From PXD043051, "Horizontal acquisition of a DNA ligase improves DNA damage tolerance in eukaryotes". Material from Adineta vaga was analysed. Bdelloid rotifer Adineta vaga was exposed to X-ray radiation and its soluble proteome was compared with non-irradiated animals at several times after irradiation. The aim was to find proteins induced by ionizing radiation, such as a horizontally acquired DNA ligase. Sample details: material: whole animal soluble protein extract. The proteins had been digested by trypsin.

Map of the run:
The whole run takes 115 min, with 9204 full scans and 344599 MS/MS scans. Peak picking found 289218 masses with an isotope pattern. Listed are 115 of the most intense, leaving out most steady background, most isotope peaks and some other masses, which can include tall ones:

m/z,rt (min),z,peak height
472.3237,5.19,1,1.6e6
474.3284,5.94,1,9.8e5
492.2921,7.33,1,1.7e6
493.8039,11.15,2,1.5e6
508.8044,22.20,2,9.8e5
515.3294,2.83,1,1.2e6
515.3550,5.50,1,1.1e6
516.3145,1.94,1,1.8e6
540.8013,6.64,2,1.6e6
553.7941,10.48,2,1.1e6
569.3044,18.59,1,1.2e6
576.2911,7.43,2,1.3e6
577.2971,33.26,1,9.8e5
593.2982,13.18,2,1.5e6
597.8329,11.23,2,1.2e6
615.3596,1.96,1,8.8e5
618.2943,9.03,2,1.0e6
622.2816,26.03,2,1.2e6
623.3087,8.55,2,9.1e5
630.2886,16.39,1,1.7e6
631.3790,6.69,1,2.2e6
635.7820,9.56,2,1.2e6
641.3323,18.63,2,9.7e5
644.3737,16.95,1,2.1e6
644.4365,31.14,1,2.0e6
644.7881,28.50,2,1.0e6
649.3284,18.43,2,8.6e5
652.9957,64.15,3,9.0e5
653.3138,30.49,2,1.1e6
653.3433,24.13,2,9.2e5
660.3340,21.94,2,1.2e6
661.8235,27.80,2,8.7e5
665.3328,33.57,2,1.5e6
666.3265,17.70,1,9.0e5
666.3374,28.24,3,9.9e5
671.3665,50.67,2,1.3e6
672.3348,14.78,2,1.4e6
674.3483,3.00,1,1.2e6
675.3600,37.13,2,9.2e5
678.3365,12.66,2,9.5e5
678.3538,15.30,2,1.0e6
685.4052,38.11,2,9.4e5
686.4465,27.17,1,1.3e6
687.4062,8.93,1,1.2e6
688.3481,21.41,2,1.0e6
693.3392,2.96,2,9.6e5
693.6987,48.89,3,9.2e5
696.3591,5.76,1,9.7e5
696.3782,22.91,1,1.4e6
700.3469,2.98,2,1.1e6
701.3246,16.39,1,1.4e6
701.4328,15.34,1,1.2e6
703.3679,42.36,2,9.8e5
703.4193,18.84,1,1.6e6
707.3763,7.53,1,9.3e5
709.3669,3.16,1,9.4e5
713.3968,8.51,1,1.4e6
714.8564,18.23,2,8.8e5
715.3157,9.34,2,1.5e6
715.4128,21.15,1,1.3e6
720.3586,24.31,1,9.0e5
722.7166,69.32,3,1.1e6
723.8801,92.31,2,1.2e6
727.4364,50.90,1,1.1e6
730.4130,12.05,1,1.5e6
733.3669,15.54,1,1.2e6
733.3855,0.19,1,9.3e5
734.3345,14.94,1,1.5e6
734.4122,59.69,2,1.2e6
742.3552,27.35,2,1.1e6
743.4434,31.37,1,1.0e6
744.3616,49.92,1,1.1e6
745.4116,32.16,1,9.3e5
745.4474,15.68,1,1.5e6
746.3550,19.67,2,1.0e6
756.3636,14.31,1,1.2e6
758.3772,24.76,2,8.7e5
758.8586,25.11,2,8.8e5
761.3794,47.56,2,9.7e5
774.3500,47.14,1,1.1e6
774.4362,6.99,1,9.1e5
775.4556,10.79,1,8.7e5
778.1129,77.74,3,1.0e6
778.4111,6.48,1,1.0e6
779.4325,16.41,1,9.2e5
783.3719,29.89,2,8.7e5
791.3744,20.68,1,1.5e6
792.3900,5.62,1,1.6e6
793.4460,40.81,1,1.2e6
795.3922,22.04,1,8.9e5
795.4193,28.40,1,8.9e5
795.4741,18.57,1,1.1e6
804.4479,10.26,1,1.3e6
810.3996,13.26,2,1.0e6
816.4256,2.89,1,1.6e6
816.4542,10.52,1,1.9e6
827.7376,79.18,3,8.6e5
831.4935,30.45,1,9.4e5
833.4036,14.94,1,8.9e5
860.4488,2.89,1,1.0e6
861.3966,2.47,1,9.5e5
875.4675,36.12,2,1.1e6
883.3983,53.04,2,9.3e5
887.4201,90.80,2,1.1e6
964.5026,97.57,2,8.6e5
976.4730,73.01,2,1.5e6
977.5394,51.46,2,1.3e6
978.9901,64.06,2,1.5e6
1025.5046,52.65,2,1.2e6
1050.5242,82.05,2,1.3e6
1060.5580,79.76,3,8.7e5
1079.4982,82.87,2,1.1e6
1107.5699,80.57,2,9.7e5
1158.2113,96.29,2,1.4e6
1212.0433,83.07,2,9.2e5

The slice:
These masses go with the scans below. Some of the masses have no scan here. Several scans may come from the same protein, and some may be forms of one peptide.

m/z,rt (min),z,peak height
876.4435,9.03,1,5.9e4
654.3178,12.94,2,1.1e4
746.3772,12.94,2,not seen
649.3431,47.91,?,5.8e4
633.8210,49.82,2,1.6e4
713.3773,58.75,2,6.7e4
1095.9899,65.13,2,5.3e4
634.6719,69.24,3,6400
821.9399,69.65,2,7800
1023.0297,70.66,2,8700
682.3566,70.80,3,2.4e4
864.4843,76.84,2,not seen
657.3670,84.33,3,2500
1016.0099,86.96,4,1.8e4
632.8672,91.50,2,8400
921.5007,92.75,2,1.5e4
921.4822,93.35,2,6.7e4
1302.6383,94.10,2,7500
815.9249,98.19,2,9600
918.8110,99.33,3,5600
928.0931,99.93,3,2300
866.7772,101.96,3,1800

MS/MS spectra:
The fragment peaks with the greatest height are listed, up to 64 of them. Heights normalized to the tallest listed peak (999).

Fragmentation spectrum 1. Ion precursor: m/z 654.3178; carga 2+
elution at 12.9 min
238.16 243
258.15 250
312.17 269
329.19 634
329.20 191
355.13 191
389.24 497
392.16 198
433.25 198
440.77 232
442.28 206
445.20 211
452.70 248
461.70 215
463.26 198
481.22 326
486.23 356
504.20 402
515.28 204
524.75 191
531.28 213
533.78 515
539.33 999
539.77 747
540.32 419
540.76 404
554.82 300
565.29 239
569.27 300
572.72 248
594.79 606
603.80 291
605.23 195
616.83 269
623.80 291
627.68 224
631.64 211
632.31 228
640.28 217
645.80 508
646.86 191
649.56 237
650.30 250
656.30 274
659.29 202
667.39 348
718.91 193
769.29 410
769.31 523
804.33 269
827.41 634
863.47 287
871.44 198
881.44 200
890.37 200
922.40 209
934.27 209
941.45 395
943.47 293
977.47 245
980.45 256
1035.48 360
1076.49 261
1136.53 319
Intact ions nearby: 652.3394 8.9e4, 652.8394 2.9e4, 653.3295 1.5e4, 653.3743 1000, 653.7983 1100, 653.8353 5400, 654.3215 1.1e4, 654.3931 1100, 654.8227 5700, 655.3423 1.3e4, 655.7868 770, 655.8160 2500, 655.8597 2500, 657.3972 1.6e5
Interpreted peaks: y3 +PGR 329.19, y4 +I 442.28, y5 +P 539.33, y6 +Q 667.39, y7 +C(+57.02) 827.41, y8 +N 941.45, y9^2 +H 539.77, y10^2 +Q 603.80, b4 481.22, b6 +C(+57.02)Q 769.31, b9 +PIP 1076.49, y3-NH3 312.17, p-NH3^2 645.80
Matches: {"TQHNC(+57.02)QPIPGR": "very high"}

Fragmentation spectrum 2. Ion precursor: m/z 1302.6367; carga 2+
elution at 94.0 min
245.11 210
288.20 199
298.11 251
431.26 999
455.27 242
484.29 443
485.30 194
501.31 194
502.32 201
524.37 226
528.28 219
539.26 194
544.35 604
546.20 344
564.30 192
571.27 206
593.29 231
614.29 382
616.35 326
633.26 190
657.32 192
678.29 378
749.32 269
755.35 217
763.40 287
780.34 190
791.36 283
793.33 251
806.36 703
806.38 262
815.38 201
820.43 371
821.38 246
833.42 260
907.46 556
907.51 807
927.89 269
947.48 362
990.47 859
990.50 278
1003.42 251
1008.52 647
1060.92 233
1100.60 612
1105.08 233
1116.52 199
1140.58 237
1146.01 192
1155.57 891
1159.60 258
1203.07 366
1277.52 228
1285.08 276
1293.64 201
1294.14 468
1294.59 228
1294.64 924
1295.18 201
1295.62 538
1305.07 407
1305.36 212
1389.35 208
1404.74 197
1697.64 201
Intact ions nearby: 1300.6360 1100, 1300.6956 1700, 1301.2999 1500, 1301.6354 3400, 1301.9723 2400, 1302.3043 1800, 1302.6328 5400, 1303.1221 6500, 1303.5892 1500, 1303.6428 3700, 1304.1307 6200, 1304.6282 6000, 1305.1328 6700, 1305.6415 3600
Interpreted peaks: y2 +IR 288.20, y4 +NV 501.31, y5 +D 616.35, y6 +F 763.40, y7 +G 820.43, y8 +S 907.46, y9 +T 1008.52, y10 +F 1155.57, y4-NH3 484.29, y9-H2O 990.50, b6-H2O 614.29, p-H2O^2 1293.64, p-NH3^2 1294.14, p-NH3^2 isotope 1294.64
Matches: {"SITGLC(+57.02)SINNEFIFTSGFDNVIR": "high"}

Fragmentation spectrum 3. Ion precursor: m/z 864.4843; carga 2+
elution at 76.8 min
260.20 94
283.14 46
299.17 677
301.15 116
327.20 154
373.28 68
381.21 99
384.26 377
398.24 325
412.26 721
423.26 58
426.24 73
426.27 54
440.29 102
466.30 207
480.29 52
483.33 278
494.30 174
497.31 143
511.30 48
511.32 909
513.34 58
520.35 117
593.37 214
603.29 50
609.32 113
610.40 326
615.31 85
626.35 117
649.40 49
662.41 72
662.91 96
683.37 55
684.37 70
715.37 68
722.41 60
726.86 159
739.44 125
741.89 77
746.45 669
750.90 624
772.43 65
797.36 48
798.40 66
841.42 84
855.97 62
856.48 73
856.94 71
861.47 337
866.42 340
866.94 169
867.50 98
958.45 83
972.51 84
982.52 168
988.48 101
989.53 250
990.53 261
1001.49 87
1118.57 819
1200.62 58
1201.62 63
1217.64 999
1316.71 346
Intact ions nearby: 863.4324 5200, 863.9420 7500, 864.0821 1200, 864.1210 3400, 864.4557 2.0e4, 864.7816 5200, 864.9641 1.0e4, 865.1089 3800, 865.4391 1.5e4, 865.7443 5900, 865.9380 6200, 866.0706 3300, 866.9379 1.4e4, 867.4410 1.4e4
Interpreted peaks: none made
Matches: no peptide assigned

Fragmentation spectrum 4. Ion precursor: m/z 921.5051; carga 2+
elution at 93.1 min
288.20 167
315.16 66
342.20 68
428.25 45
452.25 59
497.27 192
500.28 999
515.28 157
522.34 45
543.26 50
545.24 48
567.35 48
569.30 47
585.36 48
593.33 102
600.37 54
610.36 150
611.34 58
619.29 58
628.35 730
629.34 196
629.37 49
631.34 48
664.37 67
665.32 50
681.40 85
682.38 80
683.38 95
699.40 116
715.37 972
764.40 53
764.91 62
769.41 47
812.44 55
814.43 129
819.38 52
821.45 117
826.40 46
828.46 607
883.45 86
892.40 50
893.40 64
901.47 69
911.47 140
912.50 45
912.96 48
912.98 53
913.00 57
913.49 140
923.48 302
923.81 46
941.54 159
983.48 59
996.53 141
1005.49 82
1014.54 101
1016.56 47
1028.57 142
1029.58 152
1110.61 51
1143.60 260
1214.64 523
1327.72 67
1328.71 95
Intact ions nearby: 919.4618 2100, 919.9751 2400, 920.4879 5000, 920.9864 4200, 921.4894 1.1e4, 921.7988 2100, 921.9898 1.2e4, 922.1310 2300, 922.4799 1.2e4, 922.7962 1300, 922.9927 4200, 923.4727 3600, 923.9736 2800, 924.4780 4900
Interpreted peaks: y2 +LR 288.20, y4 +PD 500.28, y6 +SQ 715.37, y7 +L 828.46, y8 +L 941.54, y9 +S 1028.57, y10 +D 1143.60, y11 +A 1214.64, y12 +L 1327.72, y14^2 +NS 764.91, y15^2 +L 821.45, b4 428.25, b5 +S 515.28, b7 +LA 699.40, b8 +D 814.43, b9 +S 901.47, b10 +L 1014.54, y15-H2O^2 812.44, b5-H2O 497.27, b6-H2O 610.36, b6-NH3 611.34, b7-H2O 681.40, b7-NH3 682.38, b9-H2O 883.45, b10-H2O 996.53, b11-NH3 1110.61, p-H2O^2 912.50, p-NH3^2 912.98, internal LNS 315.16, p-H2O^2 isotope 913.00, y9 isotope 1029.58
Matches: {"SLLNSLADSLLSQPDLR": "very high"}

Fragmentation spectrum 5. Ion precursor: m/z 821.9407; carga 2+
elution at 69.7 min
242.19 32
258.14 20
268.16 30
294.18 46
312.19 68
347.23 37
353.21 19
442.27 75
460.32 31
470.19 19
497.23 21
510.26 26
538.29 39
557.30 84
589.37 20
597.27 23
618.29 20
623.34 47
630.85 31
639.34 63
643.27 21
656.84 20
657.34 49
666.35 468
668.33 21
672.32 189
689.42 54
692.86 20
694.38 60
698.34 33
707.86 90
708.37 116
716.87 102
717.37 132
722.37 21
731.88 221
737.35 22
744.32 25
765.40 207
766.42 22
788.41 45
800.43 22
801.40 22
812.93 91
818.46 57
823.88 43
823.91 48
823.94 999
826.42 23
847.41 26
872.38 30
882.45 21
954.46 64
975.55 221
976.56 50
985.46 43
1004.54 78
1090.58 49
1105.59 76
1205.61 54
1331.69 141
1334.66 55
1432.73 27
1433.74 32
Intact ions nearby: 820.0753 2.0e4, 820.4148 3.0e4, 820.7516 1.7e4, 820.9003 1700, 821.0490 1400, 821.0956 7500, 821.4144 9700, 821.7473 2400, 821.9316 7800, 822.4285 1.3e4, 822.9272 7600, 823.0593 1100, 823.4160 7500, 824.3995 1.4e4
Interpreted peaks: y3 +SLK 347.23, y4 +I 460.32, y6 +TQ 689.42, y7 +E 818.46, y8 +W 1004.54, y9 +T 1105.59, y11 +PE 1331.69, y11^2 666.35, y12 +T 1432.73, y12^2 716.87, y13^2 +P 765.40, b3 +LPT 312.19, b5 +PE 538.29, b6 +T 639.34, b8 +WE 954.46, y11-H2O^2 657.34, y12-H2O^2 707.86, y12-NH3^2 708.37, b3-H2O 294.18, p-H2O^2 812.93, internal QISL 442.27, internal PETWE 643.27, internal PETWET 744.32, y12^2 isotope 717.37, y12 isotope 1433.74
Matches: {"LPTPETWETQISLK": "very high"}

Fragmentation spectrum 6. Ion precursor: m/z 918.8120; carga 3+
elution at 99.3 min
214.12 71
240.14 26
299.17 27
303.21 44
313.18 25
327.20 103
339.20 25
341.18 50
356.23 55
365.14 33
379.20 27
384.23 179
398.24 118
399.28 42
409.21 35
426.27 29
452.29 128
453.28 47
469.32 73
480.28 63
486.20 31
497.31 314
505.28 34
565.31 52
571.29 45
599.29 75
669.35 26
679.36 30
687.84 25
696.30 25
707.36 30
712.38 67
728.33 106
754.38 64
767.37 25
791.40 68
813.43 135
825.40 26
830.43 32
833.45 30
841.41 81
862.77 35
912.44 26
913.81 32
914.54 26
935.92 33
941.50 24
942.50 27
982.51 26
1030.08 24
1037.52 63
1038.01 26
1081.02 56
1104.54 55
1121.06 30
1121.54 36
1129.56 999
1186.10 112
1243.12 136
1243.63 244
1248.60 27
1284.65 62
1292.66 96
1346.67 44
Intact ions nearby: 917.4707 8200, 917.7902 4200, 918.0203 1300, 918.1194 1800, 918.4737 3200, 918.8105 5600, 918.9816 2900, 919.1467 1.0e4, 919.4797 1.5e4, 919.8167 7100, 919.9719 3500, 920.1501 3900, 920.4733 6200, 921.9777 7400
Interpreted peaks: y2 +KR 303.21, y4 +FD 565.31, y5 +F 712.38, y6 +T 813.43, y7 +Q 941.50, y8 +Y 1104.54, y10 +EL 1346.67, y13^2 +EIA 830.43, y16^2 +DWI 1037.52, y17^2 +S 1081.02, y18^2 +P 1129.56, y19^2 +L 1186.10, y20^2 +N 1243.12, y21^2 +V 1292.66, b4 384.23, b5 +L 497.31, b9 982.51, y18-NH3^2 1121.06, b5-NH3 480.28, a4 356.23, internal VN 214.12, internal VNL 327.20, internal VVNL 426.27, internal PSDW 486.20, internal PSDWI 599.29, internal PSDWIE 728.33, y7 isotope 942.50, y20^2 isotope 1243.63
Matches: {"AVVNLPSDWIEIAELYQTFFDKR": "very high"}

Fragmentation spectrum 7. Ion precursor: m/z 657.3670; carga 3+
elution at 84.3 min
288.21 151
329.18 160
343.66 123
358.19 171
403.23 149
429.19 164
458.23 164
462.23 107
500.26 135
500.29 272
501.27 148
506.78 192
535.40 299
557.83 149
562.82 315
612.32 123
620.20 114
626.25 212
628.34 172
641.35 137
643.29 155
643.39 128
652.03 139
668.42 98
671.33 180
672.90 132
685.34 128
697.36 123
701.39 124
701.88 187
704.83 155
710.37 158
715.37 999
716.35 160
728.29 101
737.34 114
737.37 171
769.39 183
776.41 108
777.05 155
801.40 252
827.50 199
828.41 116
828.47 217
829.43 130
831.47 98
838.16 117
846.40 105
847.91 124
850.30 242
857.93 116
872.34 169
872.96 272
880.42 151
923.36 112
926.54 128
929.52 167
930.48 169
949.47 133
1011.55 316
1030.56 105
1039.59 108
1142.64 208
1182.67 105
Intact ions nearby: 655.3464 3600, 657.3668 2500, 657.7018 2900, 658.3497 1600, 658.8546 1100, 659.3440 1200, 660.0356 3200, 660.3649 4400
Compared with scan 4, this peptide measures about 128.08 Da heavier. The peaks in common include that scan's y2, y4, y6 and y7. Moved by the same mass: scan 4's b7 to 827.50 (b8 here), b10 to 1142.64 (b11 here).
Interpreted peaks: y2 +LR 288.21, y3 +D 403.23, y4 +P 500.29, y5 +Q 628.34, y6 +S 715.37, y6^2 358.19, y7 +L 828.47, b6 643.39, b8 +LA 827.50, b11 +DSL 1142.64, y6-H2O 697.36, b10-H2O 1011.55, b11-H2O^2 562.82, internal LSQ 329.18
Matches: {"KSLLNSLADSLLSQPDLR": "high"}

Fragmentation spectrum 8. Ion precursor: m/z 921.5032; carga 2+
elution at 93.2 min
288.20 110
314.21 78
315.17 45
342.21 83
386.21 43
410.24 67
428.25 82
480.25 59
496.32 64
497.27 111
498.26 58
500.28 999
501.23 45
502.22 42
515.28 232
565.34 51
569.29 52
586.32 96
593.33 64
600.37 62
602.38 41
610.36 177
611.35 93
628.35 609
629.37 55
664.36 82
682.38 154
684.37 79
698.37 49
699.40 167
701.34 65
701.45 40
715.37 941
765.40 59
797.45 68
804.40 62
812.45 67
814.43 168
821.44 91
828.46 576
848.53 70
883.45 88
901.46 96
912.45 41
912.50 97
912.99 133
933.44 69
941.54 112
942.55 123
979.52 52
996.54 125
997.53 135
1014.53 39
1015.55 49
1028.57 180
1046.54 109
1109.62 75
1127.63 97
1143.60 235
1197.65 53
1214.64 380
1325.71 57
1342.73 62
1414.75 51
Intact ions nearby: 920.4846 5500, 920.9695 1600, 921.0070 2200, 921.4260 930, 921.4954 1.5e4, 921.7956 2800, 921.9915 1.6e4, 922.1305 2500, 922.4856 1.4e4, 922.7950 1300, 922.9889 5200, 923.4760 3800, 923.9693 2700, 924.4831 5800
The same precursor as scan 4 and at about the same time. Recurring here: scan 4's y4, y6, y7, y8, y9, y10, y11 and y15^2.
Interpreted peaks: y2 +LR 288.20, y4 +PD 500.28, y5 +Q 628.35, y6 +S 715.37, y7 +L 828.46, y8 +L 941.54, y9 +S 1028.57, y10 +D 1143.60, y11 +A 1214.64, y12^2 +L 664.36, y13 +S 1414.75, y15^2 +LN 821.44, b3 +SLL 314.21, b4 +N 428.25, b5 +S 515.28, b7 +LA 699.40, b8 +D 814.43, b9 +S 901.46, b11 +LL 1127.63, b13 +SQ 1342.73, y3-NH3 386.21, y15-H2O^2 812.45, b4-H2O 410.24, b5-H2O 497.27, b5-NH3 498.26, b6-H2O 610.36, b6-NH3 611.35, b7-NH3 682.38, b9-H2O 883.45, b10-H2O 996.54, b10-NH3 997.53, b11-H2O 1109.62, b12-NH3 1197.65, b13-NH3 1325.71, p-H2O^2 912.50, p-NH3^2 912.99, internal LNS 315.17, y8 isotope 942.55
Matches: {"SLLNSLADSLLSQPDLR": "very high"}

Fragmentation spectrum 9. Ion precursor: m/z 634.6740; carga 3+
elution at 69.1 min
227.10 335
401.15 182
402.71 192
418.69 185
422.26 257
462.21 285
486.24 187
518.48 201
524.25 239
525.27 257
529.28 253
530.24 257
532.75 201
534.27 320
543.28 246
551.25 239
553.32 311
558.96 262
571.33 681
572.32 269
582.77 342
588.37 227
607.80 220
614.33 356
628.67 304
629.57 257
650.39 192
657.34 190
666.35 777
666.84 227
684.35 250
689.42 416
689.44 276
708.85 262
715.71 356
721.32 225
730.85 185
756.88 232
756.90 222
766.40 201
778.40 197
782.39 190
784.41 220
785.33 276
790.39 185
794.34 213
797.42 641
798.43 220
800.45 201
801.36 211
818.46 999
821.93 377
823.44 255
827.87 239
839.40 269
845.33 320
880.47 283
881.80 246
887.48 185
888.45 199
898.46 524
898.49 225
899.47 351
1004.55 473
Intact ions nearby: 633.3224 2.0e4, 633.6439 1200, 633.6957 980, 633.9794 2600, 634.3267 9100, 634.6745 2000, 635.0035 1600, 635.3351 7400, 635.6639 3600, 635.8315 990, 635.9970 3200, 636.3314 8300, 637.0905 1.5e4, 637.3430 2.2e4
Compared with scan 5, this peptide measures about 259.13 Da heavier. The peaks in common include that scan's y6, y7, y8 and y11^2. Moved by the same mass: scan 5's b3 to 571.33 (b5 here), b5 to 797.42 (b7 here), b6 to 898.46 (b8 here).
Interpreted peaks: y5 588.37, y6 +T 689.42, y7 +E 818.46, y8 +W 1004.55, y11^2 +PET 666.35, y14^2 +LPT 821.93, b5 571.33, b7 +PE 797.42, b8 +T 898.46, b13^2 778.40, y7-H2O 800.45, y11-H2O^2 657.34, y13-NH3^2 756.88, b5-H2O 553.32, b8-H2O 880.47, b9-NH3^2 534.27, p-H2O^3 628.67
Matches: {"MKLPTPETWETQISLK": "very high"}

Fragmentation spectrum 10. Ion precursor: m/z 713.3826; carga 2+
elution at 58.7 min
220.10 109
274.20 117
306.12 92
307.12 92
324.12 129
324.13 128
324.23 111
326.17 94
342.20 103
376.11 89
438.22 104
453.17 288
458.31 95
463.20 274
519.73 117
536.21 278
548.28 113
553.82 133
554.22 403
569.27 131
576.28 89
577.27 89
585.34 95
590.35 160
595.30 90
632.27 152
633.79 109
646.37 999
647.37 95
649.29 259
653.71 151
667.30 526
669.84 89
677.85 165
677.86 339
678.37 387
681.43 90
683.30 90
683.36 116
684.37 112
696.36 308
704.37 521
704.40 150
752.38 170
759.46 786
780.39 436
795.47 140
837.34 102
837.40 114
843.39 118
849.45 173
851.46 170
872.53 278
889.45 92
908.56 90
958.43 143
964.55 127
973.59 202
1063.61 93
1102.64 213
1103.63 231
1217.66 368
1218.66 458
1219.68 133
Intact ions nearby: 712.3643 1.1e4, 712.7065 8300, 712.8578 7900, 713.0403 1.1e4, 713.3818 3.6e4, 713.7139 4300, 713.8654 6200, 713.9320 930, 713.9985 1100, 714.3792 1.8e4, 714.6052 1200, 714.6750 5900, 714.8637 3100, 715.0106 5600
Interpreted peaks: y4 458.31, y6 +GM 646.37, y7 +L 759.46, y8 +I 872.53, y9 +T 973.59, y10 +E 1102.64, y11 +D 1217.66, y12^2 +H 677.86, b3 +AHD 324.13, b4 +E 453.17, b5 +T 554.22, b6 +I 667.30, b7 +L 780.39, b8 +G 837.40, b3-H2O 306.12, b5-H2O 536.21, b6-H2O 649.29, p-H2O^2 704.37, y12^2 isotope 678.37, y10 isotope 1103.63, y11 isotope 1218.66
Matches: {"AHDETILGMGLIR": "very high"}

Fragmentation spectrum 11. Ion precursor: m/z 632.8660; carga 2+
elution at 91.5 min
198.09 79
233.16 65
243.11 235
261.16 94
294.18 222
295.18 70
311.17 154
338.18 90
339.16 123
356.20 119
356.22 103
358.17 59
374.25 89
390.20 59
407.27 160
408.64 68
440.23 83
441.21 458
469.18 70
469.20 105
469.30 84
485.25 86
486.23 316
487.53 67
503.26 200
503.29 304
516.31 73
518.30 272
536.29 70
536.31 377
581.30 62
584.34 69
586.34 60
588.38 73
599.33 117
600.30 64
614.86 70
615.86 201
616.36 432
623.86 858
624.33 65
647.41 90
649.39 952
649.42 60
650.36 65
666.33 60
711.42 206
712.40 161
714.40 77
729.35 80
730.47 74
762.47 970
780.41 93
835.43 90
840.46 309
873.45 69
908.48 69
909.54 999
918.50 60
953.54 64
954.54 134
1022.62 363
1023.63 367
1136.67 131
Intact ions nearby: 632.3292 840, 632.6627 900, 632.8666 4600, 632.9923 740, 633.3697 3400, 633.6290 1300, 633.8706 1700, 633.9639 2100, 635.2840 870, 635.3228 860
Interpreted peaks: y2 +FK 294.18, y3 +I 407.27, y4 +E 536.31, y5 +L 649.39, y6 +L 762.47, y7 +F 909.54, y8 +L 1022.62, y9 +N 1136.67, b2 +QN 243.11, b3 +L 356.20, b4 +F 503.26, y4-H2O 518.30, b3-H2O 338.18, b3-NH3 339.16, b4-H2O 485.25, b4-NH3 486.23, b5-NH3 599.33, b6-H2O 711.42, b6-NH3 712.40, b7-H2O 840.46, b8-H2O 953.54, b8-NH3 954.54, p-H2O^2 623.86, internal LF-CO 233.16, internal LF 261.16, internal LLE 356.22, internal EIF 390.20, internal LLEI 469.30, internal FLLE 503.29, y8 isotope 1023.63
Matches: {"QNLFLLEIFK": "very high"}

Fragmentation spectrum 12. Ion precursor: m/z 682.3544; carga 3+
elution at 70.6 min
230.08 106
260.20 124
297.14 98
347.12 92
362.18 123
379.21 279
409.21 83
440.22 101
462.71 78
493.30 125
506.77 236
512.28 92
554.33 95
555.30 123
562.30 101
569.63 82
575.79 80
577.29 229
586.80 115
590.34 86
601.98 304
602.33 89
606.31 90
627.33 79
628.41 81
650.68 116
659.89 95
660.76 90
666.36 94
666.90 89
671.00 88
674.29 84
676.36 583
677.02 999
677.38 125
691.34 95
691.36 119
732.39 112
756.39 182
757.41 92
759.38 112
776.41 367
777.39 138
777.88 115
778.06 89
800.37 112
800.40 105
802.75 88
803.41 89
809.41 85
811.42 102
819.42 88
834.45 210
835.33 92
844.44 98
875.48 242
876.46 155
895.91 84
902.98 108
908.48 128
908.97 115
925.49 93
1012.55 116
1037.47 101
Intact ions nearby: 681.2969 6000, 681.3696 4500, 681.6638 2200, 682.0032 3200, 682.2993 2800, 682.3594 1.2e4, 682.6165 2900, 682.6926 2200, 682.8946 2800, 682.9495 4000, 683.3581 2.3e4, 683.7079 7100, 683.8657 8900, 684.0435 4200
Interpreted peaks: y5 590.34, y6 +W 776.41, y7 +V 875.48, y8 +H 1012.55, y8^2 506.77, y13^2 777.39, y15^3 +HI 601.98, b3 +QLH 379.21, y6-NH3 759.38, b3-NH3 362.18, b5-NH3 562.30, b6-NH3 691.34, b10-NH3^2 577.29, p-H2O^3 676.36
Matches: {"QLHISEPVEHVWC(+57.02)LLGK": "high"}

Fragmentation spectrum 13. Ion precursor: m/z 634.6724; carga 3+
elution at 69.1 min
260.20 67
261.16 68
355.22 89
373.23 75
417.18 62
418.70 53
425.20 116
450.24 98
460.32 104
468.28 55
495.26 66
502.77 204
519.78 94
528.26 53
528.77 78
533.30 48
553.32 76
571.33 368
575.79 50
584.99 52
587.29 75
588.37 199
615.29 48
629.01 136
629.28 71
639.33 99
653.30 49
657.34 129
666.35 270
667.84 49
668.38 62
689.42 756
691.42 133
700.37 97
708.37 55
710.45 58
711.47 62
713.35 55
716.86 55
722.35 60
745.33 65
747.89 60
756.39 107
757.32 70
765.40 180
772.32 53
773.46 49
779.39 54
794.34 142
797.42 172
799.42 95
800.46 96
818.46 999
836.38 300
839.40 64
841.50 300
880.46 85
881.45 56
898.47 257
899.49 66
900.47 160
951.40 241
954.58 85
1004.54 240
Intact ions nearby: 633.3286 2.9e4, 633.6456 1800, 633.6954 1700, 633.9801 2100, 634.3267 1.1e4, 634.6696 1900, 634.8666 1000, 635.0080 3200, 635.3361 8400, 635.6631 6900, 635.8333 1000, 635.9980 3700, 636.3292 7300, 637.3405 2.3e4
Same precursor as scan 9 and at about the same time. Recurring here: that scan's b5, b7, b8, y5, y6, y7, y8 and y11^2.
Interpreted peaks: y2 +LK 260.20, y4 +IS 460.32, y5 +Q 588.37, y6 +T 689.42, y7 +E 818.46, y8 +W 1004.54, y8^2 502.77, y11^2 +PET 666.35, y13^2 +PT 765.40, b3 +MKL 373.23, b5 +PT 571.33, b6 +P 668.38, b7 +E 797.42, b8 +T 898.47, y7-H2O 800.46, y11-H2O^2 657.34, y13-H2O^2 756.39, b3-H2O 355.22, b5-H2O 553.32, b8-H2O 880.46, internal ETW 417.18, internal PTPE 425.20
Matches: {"MKLPTPETWETQISLK": "very high"}

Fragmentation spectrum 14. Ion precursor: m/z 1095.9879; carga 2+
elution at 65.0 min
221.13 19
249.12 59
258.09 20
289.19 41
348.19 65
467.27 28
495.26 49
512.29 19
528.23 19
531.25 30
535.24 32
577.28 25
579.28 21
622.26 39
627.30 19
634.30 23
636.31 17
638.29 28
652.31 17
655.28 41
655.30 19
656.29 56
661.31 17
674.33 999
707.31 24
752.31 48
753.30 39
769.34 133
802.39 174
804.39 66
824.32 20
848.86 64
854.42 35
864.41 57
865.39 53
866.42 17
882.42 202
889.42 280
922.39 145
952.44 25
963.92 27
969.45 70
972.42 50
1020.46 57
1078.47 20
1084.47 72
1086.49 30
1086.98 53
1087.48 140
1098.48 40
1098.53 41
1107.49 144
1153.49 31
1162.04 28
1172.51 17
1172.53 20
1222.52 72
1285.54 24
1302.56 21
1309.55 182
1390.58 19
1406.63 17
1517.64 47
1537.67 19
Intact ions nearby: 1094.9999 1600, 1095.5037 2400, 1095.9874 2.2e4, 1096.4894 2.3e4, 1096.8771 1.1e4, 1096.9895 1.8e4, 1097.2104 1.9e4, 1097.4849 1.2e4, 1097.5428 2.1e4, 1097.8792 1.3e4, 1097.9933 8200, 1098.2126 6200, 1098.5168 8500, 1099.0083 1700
Interpreted peaks: y3 +AAK 289.19, y5 +C(+57.02)Q 577.28, y6 +P 674.33, y7 +Q 802.39, y8 +S 889.42, y10 +AM(+15.99) 1107.49, y11 +D 1222.52, y12 +S 1309.55, y15^2 +C(+57.02)NL 848.86, y16^2 +F 922.39, b2 +TF 249.12, b3 +V 348.19, b4 +F 495.26, b5 +C(+57.02) 655.28, b6 +N 769.34, b7 +L 882.42, b8 +S 969.45, b9 +D 1084.47, b11 +AM(+15.99) 1302.56, b13 +SQ 1517.64, b6-NH3 752.31, b7-H2O 864.41, b7-NH3 865.39, b11-NH3 1285.54, a2 221.13, a4 467.27, a5 627.30, a7 854.42, p-H2O^2 1086.98, p-NH3^2 1087.48, internal PC(+57.02) 258.09, internal PC(+57.02)QAA 528.23, internal FC(+57.02)NL 535.24
Matches: {"TFVFC(+57.02)NLSDAM(+15.99)SQPC(+57.02)QAAK": "very high"}

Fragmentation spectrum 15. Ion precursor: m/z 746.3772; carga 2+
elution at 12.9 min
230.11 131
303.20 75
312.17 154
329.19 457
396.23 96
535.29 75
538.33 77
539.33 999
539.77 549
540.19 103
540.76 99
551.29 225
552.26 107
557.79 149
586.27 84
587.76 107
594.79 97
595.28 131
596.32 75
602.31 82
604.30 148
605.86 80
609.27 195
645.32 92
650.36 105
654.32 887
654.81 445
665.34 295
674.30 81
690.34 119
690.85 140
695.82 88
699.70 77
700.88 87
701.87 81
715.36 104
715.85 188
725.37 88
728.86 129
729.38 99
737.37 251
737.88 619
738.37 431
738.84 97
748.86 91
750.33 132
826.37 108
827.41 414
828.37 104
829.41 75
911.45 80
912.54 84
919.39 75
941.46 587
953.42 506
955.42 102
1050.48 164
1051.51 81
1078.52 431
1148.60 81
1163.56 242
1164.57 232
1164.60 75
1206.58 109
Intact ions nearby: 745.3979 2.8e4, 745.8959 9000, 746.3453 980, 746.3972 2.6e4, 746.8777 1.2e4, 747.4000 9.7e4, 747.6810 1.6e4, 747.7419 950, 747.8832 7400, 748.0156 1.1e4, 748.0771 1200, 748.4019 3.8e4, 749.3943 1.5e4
Relative to scan 1, this peptide measures about 184.12 Da heavier. The peaks in common include that scan's y3, y5, y7, y8 and y9^2. Shifted by that mass: that scan's b4 to 665.34 (b6 here), b6 to 953.42 (b8 here).
Interpreted peaks: y3 +PGR 329.19, y5 +PI 539.33, y7 +C(+57.02)Q 827.41, y8 +N 941.46, y9 +H 1078.52, y9^2 539.77, y10 +Q 1206.58, y11^2 +T 654.32, b5 551.29, b6 +N 665.34, b8 +C(+57.02)Q 953.42, b9 +P 1050.48, b10 +I 1163.56, y3-NH3 312.17, y6-NH3 650.36, y10-NH3^2 595.28, y11-H2O^2 645.32, b4-H2O 396.23, p-H2O^2 737.37, p-NH3^2 737.88, internal TQ 230.11
Matches: {"IATQHNC(+57.02)QPIPGR": "very high"}

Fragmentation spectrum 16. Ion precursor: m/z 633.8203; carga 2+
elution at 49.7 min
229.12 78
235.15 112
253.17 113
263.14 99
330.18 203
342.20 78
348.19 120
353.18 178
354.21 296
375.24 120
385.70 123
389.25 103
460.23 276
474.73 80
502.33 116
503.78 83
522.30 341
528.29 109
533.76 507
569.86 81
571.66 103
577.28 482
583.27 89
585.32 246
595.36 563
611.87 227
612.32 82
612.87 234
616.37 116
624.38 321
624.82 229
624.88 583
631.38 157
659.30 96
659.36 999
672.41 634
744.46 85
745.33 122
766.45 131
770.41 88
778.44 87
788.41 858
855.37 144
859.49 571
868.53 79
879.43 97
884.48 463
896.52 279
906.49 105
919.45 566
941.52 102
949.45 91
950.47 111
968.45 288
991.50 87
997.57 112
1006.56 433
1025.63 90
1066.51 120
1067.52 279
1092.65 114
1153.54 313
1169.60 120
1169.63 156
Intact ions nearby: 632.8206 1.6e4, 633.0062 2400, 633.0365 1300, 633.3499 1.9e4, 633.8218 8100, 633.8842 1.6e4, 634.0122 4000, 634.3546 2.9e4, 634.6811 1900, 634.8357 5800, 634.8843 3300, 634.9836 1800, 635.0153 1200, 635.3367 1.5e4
Interpreted peaks: y3 +VSR(+14.02) 375.24, y4 +F 522.30, y5 +H 659.36, y5^2 330.18, y6 +E 788.41, y7 +M 919.45, y7^2 460.23, y8 +F 1066.51, y8^2 533.76, y9 +S 1153.54, y9^2 577.28, b3 +ISF 348.19, b6 +MEH 745.33, y6-H2O^2 385.70, p-H2O^2 624.82
Matches: {"ISFMEHFVSR(+14.02)": "high"}

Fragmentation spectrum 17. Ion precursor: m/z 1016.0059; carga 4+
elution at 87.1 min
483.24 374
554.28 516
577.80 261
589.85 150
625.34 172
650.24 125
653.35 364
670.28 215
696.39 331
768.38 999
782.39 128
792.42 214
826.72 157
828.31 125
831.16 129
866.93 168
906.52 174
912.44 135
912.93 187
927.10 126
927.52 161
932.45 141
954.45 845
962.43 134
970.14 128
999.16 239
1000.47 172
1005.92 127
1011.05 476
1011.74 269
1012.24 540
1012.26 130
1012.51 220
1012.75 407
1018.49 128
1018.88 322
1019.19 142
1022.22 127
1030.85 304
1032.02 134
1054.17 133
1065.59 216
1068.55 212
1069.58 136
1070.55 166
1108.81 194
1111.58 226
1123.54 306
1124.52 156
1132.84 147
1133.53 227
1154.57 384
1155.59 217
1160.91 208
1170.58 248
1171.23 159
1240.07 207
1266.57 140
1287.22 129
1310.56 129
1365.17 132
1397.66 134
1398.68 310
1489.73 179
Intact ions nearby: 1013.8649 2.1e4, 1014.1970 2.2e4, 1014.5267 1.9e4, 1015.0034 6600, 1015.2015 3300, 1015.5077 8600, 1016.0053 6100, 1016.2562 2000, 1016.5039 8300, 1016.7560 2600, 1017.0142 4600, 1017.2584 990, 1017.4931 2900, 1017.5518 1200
Interpreted peaks: y4 483.24, y5 +A 554.28, y6 +V 653.35, y7 +D 768.38, y8 +W 954.45, y10 +SI 1154.57, y10^2 577.80, b6 625.34, b7 +A 696.39, b9 +PI 906.52, b15^2 792.42, y18-NH3^2 912.93, y19-NH3^2 962.43, y20-H2O^2 1018.49, y28-H2O^2 1489.73
Matches: {"LFVGHAAPISALC(+57.02)FVGNDHLVSGSNDGGLSIWDVANGHR picked at isotope +1": "moderate", "LFVGHAAPISALC(+57.02)FVGN(+0.98)DHLVSGSNDGGLSIWDVANGHR": "very low", "LFVGHAAPISALC(+57.02)FVGNDHLVSGSN(+0.98)DGGLSIWDVANGHR": "very low"}
A deamidated peptide is hard to tell from a heavier isotope of the unmodified one.

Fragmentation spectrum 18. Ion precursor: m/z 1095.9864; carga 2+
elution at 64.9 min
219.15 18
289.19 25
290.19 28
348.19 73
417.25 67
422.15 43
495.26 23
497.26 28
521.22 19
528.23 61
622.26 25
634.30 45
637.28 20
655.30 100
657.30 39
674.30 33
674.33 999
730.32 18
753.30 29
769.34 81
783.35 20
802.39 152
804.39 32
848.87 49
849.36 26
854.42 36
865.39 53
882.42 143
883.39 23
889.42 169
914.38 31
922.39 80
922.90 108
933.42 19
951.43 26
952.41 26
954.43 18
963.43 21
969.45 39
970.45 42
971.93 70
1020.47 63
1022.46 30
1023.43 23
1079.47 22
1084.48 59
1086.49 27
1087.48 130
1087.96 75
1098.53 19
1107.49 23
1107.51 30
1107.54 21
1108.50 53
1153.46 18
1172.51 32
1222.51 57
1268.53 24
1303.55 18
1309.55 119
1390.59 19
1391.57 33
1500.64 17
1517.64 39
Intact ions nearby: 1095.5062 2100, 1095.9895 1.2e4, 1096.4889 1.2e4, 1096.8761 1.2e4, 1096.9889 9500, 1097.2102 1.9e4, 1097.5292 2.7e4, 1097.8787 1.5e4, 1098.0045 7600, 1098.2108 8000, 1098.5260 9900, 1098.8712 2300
The same precursor as scan 14 and at about the same time. Recurring here: that scan's y6, y7, y8, y10, y11, y12, y15^2 and y16^2.
Interpreted peaks: y3 +AAK 289.19, y4 +Q 417.25, y6 +PC(+57.02) 674.33, y7 +Q 802.39, y8 +S 889.42, y10 +AM(+15.99) 1107.49, y11 +D 1222.51, y12 +S 1309.55, y15^2 +C(+57.02)NL 848.87, y16^2 +F 922.39, y17^2 +V 971.93, b3 +TFV 348.19, b4 +F 495.26, b5 +C(+57.02) 655.30, b6 +N 769.34, b7 +L 882.42, b8 +S 969.45, b9 +D 1084.48, b13 1517.64, y6-NH3 657.30, y17-NH3^2 963.43, b5-H2O 637.28, b7-NH3 865.39, b8-H2O 951.43, b8-NH3 952.41, b13-NH3 1500.64, a7 854.42, p-NH3^2 1087.48, internal FC(+57.02)N 422.15, internal VFC(+57.02)N 521.22, internal PC(+57.02)QAA 528.23, y16^2 isotope 922.90, b8 isotope 970.45
Matches: {"TFVFC(+57.02)NLSDAM(+15.99)SQPC(+57.02)QAAK": "very high"}

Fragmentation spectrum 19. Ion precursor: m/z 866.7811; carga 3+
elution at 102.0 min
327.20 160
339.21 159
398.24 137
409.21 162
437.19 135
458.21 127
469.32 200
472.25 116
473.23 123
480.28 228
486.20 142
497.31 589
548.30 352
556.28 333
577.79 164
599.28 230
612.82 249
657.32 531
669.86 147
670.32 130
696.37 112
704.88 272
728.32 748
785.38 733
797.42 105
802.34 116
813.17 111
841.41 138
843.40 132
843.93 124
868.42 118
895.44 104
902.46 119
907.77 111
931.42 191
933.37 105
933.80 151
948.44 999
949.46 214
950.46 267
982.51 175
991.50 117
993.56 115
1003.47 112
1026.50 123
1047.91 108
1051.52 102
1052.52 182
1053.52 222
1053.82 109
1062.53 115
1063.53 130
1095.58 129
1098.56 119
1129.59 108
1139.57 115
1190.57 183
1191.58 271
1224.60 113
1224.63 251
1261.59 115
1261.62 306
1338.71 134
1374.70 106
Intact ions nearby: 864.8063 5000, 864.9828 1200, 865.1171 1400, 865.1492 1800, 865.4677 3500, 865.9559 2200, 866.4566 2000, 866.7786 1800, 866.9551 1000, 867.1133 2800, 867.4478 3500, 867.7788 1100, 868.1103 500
Against scan 6, the neutral mass is about 156.09 Da lighter. The peaks in common include that scan's b5 and b9. Moved by the same mass: that scan's y4 to 409.21 (y3 here), y5 to 556.28 (y4 here), y6 to 657.32 (y5 here), y8 to 948.44 (y7 here), y10 to 1190.57 (y9 here).
Interpreted peaks: y3 +FDK 409.21, y4 +F 556.28, y5 +T 657.32, y6 +Q 785.38, y7 +Y 948.44, y9 +EL 1190.57, y10 +A 1261.62, y11 +I 1374.70, y17^2 1051.52, b5 497.31, b9 982.51, b10 +I 1095.58, b11 +E 1224.63, y7-NH3 931.42, y15-H2O^2 950.46, b5-NH3 480.28, a5 469.32, internal VNL 327.20, internal PSDW 486.20, internal PSDWI 599.28, internal PSDWIE 728.32
Matches: {"AVVNLPSDWIEIAELYQTFFDK": "very high"}

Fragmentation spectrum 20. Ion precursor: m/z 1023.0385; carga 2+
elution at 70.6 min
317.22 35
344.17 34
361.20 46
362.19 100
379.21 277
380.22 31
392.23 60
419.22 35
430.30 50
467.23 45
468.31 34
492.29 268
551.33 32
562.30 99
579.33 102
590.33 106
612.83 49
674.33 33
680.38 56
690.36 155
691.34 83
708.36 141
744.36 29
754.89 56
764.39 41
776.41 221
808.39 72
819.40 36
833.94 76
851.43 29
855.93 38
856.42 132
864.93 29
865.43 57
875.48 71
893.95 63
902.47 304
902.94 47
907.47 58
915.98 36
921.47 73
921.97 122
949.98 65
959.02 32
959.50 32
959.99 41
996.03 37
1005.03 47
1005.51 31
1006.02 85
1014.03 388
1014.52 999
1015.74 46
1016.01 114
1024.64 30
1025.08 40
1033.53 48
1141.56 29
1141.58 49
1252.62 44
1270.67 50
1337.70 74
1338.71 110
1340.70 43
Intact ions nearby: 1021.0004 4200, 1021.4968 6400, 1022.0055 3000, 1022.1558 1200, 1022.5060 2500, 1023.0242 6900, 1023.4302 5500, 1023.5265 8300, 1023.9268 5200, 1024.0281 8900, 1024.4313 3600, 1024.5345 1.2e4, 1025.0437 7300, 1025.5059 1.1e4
Same neutral mass as scan 12, at another charge and at about the same time. The peaks in common include scan 12's b3, y5, y6 and y7.
Interpreted peaks: y3 +LGK 317.22, y4 +L 430.30, y5 +C(+57.02) 590.33, y6 +W 776.41, y7 +V 875.48, y9 +EH 1141.58, y11 +PV 1337.70, y14^2 +ISE 833.94, y15^2 +H 902.47, b3 +QLH 379.21, b4 +I 492.29, b5 +S 579.33, b6 +E 708.36, b9 +PVE 1033.53, b13^2 808.39, b14^2 +L 864.93, b15^2 +L 921.47, b16^2 +G 949.98, y15-NH3^2 893.95, b3-H2O 361.20, b3-NH3 362.19, b5-NH3 562.30, b6-H2O 690.36, b6-NH3 691.34, b11-NH3 1252.62, b14-H2O^2 855.93, b14-NH3^2 856.42, a5 551.33, a6 680.38, p-H2O^2 1014.03, p-NH3^2 1014.52, internal HISE 467.23, b14^2 isotope 865.43, b15^2 isotope 921.97, y11 isotope 1338.71
Matches: {"QLHISEPVEHVWC(+57.02)LLGK": "very high"}

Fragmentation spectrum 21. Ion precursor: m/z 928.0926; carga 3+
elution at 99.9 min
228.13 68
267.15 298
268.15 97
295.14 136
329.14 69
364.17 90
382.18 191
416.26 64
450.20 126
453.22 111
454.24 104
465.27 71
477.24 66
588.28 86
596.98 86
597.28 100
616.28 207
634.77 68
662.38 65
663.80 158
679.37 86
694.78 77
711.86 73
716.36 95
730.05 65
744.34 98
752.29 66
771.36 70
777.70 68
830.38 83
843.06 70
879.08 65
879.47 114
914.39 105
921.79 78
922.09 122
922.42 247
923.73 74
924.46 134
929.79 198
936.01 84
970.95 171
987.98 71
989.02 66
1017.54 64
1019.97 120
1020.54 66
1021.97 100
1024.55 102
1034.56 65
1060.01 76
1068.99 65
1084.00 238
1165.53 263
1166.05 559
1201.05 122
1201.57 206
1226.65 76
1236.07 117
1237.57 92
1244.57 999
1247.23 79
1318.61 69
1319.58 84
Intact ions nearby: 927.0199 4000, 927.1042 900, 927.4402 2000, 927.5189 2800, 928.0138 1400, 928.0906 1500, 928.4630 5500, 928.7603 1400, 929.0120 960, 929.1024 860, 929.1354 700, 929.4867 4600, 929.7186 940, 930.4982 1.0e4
Interpreted peaks: y10^2 663.80, y17^2 1084.00, y19^2 +AY 1201.05, y20^2 +S 1244.57, y21^3 +F 879.08, b2 +FF 295.14, b3 +S 382.18, b4 +A 453.22, b5 +Y 616.28, b6 +Q 744.34, b21^2 1318.61, y20-NH3^2 1236.07, b3-H2O 364.17, a2 267.15, a5 588.28, p-H2O^3 922.09, p-NH3^3 922.42, internal SAYQ 450.20
Matches: {"FFSAYQILDELEEEFTKWC(+57.02)QAK": "moderate"}

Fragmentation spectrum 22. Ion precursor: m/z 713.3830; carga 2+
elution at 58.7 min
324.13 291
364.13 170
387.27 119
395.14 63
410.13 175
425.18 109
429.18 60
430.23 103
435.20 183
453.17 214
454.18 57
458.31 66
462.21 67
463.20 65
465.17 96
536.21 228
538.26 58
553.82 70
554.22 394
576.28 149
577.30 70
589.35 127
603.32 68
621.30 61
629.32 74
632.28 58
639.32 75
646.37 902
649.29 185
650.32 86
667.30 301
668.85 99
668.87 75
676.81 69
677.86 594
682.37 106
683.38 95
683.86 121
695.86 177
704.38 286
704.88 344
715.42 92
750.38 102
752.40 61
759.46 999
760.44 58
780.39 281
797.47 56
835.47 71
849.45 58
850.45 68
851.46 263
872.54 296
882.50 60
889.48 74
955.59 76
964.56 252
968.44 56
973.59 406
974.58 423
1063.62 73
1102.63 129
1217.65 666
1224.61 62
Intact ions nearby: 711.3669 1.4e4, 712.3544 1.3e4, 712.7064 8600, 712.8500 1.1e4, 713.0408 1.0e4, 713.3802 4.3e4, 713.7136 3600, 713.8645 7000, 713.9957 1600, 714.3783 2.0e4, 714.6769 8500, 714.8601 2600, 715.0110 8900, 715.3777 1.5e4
The same precursor as scan 10 and at about the same time. The peaks in common include that scan's y4, y6, y7, y8, y9, y10, y11 and y12^2.
Interpreted peaks: y4 458.31, y5 +M 589.35, y6 +G 646.37, y7 +L 759.46, y8 +I 872.54, y9 +T 973.59, y10 +E 1102.63, y11 +D 1217.65, y12^2 +H 677.86, b3 +AHD 324.13, b4 +E 453.17, b5 +T 554.22, b6 +I 667.30, b7 +L 780.39, b9 +GM 968.44, y9-H2O 955.59, y12-H2O^2 668.85, b5-H2O 536.21, b6-H2O 649.29, a4 425.18, a7 752.40, p-H2O^2 704.38, p-NH3^2 704.88, y9 isotope 974.58
Matches: {"AHDETILGMGLIR": "very high"}

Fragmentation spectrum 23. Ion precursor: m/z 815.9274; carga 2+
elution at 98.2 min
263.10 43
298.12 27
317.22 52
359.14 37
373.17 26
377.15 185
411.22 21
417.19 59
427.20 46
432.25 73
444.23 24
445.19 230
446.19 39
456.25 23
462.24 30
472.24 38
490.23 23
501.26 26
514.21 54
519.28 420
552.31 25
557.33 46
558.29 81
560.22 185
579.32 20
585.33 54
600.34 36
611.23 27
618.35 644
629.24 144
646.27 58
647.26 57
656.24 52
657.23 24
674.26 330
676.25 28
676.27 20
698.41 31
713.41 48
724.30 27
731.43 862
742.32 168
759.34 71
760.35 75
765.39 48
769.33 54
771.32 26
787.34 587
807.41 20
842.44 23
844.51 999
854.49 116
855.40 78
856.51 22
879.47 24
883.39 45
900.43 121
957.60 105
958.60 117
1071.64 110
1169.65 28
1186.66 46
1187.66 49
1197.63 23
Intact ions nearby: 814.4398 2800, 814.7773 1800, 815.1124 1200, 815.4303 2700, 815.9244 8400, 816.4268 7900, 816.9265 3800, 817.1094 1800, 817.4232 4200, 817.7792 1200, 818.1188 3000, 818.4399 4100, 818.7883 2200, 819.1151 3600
Interpreted peaks: y3 +GLK 317.22, y4 +D 432.25, y5 +S 519.28, y6 +V 618.35, y7 +I 731.43, y8 +I 844.51, y9 +I 957.60, y10 +N 1071.64, y11 +D 1186.66, b2 +(-17.03)-QW 298.12, b3 +F 445.19, b4 +D 560.22, b5 +N 674.26, b6 +I 787.34, b7 +I 900.43, y5-H2O 501.26, y6-H2O 600.34, y7-H2O 713.41, y11-NH3 1169.65, y11-NH3^2 585.33, b5-H2O 656.24, b5-NH3 657.23, b6-H2O 769.33, b7-NH3 883.39, a3 417.19, p-NH3^2 807.41, internal FD 263.10, internal SDGL 373.17, internal FDN 377.15, internal DNII 456.25, internal FDNI 490.23, y9 isotope 958.60, y11 isotope 1187.66
Matches: {"(-17.03)-QWFDNIIIVSDGLK": "very high"}

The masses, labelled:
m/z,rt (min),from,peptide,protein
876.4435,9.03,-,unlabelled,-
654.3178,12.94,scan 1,TQHNC(+57.02)QPIPGR,a variant or close relative of TROVE domain-containing protein (A0A814EEV4)
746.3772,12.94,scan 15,IATQHNC(+57.02)QPIPGR,a variant or close relative of TROVE domain-containing protein (A0A814EEV4)
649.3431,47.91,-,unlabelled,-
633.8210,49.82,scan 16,ISFMEHFVSR(+14.02),a variant or close relative of TROVE domain-containing protein (A0A814EEV4)
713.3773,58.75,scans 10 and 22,AHDETILGMGLIR,a variant or close relative of TROVE domain-containing protein (A0A814EEV4)
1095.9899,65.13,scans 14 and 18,TFVFC(+57.02)NLSDAM(+15.99)SQPC(+57.02)QAAK,a variant or close relative of TROVE domain-containing protein (A0A814EEV4)
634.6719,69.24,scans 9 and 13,MKLPTPETWETQISLK,TROVE domain-containing protein (A0A814EEV4)
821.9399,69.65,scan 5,LPTPETWETQISLK,TROVE domain-containing protein (A0A814EEV4)
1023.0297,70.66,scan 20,QLHISEPVEHVWC(+57.02)LLGK,TROVE domain-containing protein (A0A814EEV4)
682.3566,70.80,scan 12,QLHISEPVEHVWC(+57.02)LLGK,TROVE domain-containing protein (A0A814EEV4)
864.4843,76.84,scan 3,unlabelled,-
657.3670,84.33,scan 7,KSLLNSLADSLLSQPDLR,TROVE domain-containing protein (A0A814EEV4)
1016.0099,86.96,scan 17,LFVGHAAPISALC(+57.02)FVGNDHLVSGSNDGGLSIWDVANGHR picked at isotope +1 (uncertain),a variant or close relative of TROVE domain-containing protein (A0A814EEV4)
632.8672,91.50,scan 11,QNLFLLEIFK,a variant or close relative of TROVE domain-containing protein (A0A814EEV4)
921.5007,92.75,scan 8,SLLNSLADSLLSQPDLR,TROVE domain-containing protein (A0A814EEV4)
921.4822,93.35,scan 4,SLLNSLADSLLSQPDLR,TROVE domain-containing protein (A0A814EEV4)
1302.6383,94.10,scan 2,SITGLC(+57.02)SINNEFIFTSGFDNVIR,a variant or close relative of TROVE domain-containing protein (A0A814EEV4)
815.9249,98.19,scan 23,(-17.03)-QWFDNIIIVSDGLK,a variant or close relative of TROVE domain-containing protein (A0A814EEV4)
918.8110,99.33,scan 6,AVVNLPSDWIEIAELYQTFFDKR,TROVE domain-containing protein (A0A814EEV4)
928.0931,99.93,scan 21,FFSAYQILDELEEEFTKWC(+57.02)QAK (uncertain),"TROVE domain-containing protein (A0A814EEV4), if the peptide is right"
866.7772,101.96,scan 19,AVVNLPSDWIEIAELYQTFFDK,TROVE domain-containing protein (A0A814EEV4)

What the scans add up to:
- Scans 1, 2, 4, 5, 6, 7, 8, 9, 10, 11, 12, 13, 14, 15, 16, 17, 18, 19, 20, 22 and 23: 16 peptides of TROVE domain-containing protein (EDS130_LOCUS13236, A0A814EEV4, Adineta ricciae) or of its close relatives. Scan 21 may belong here too.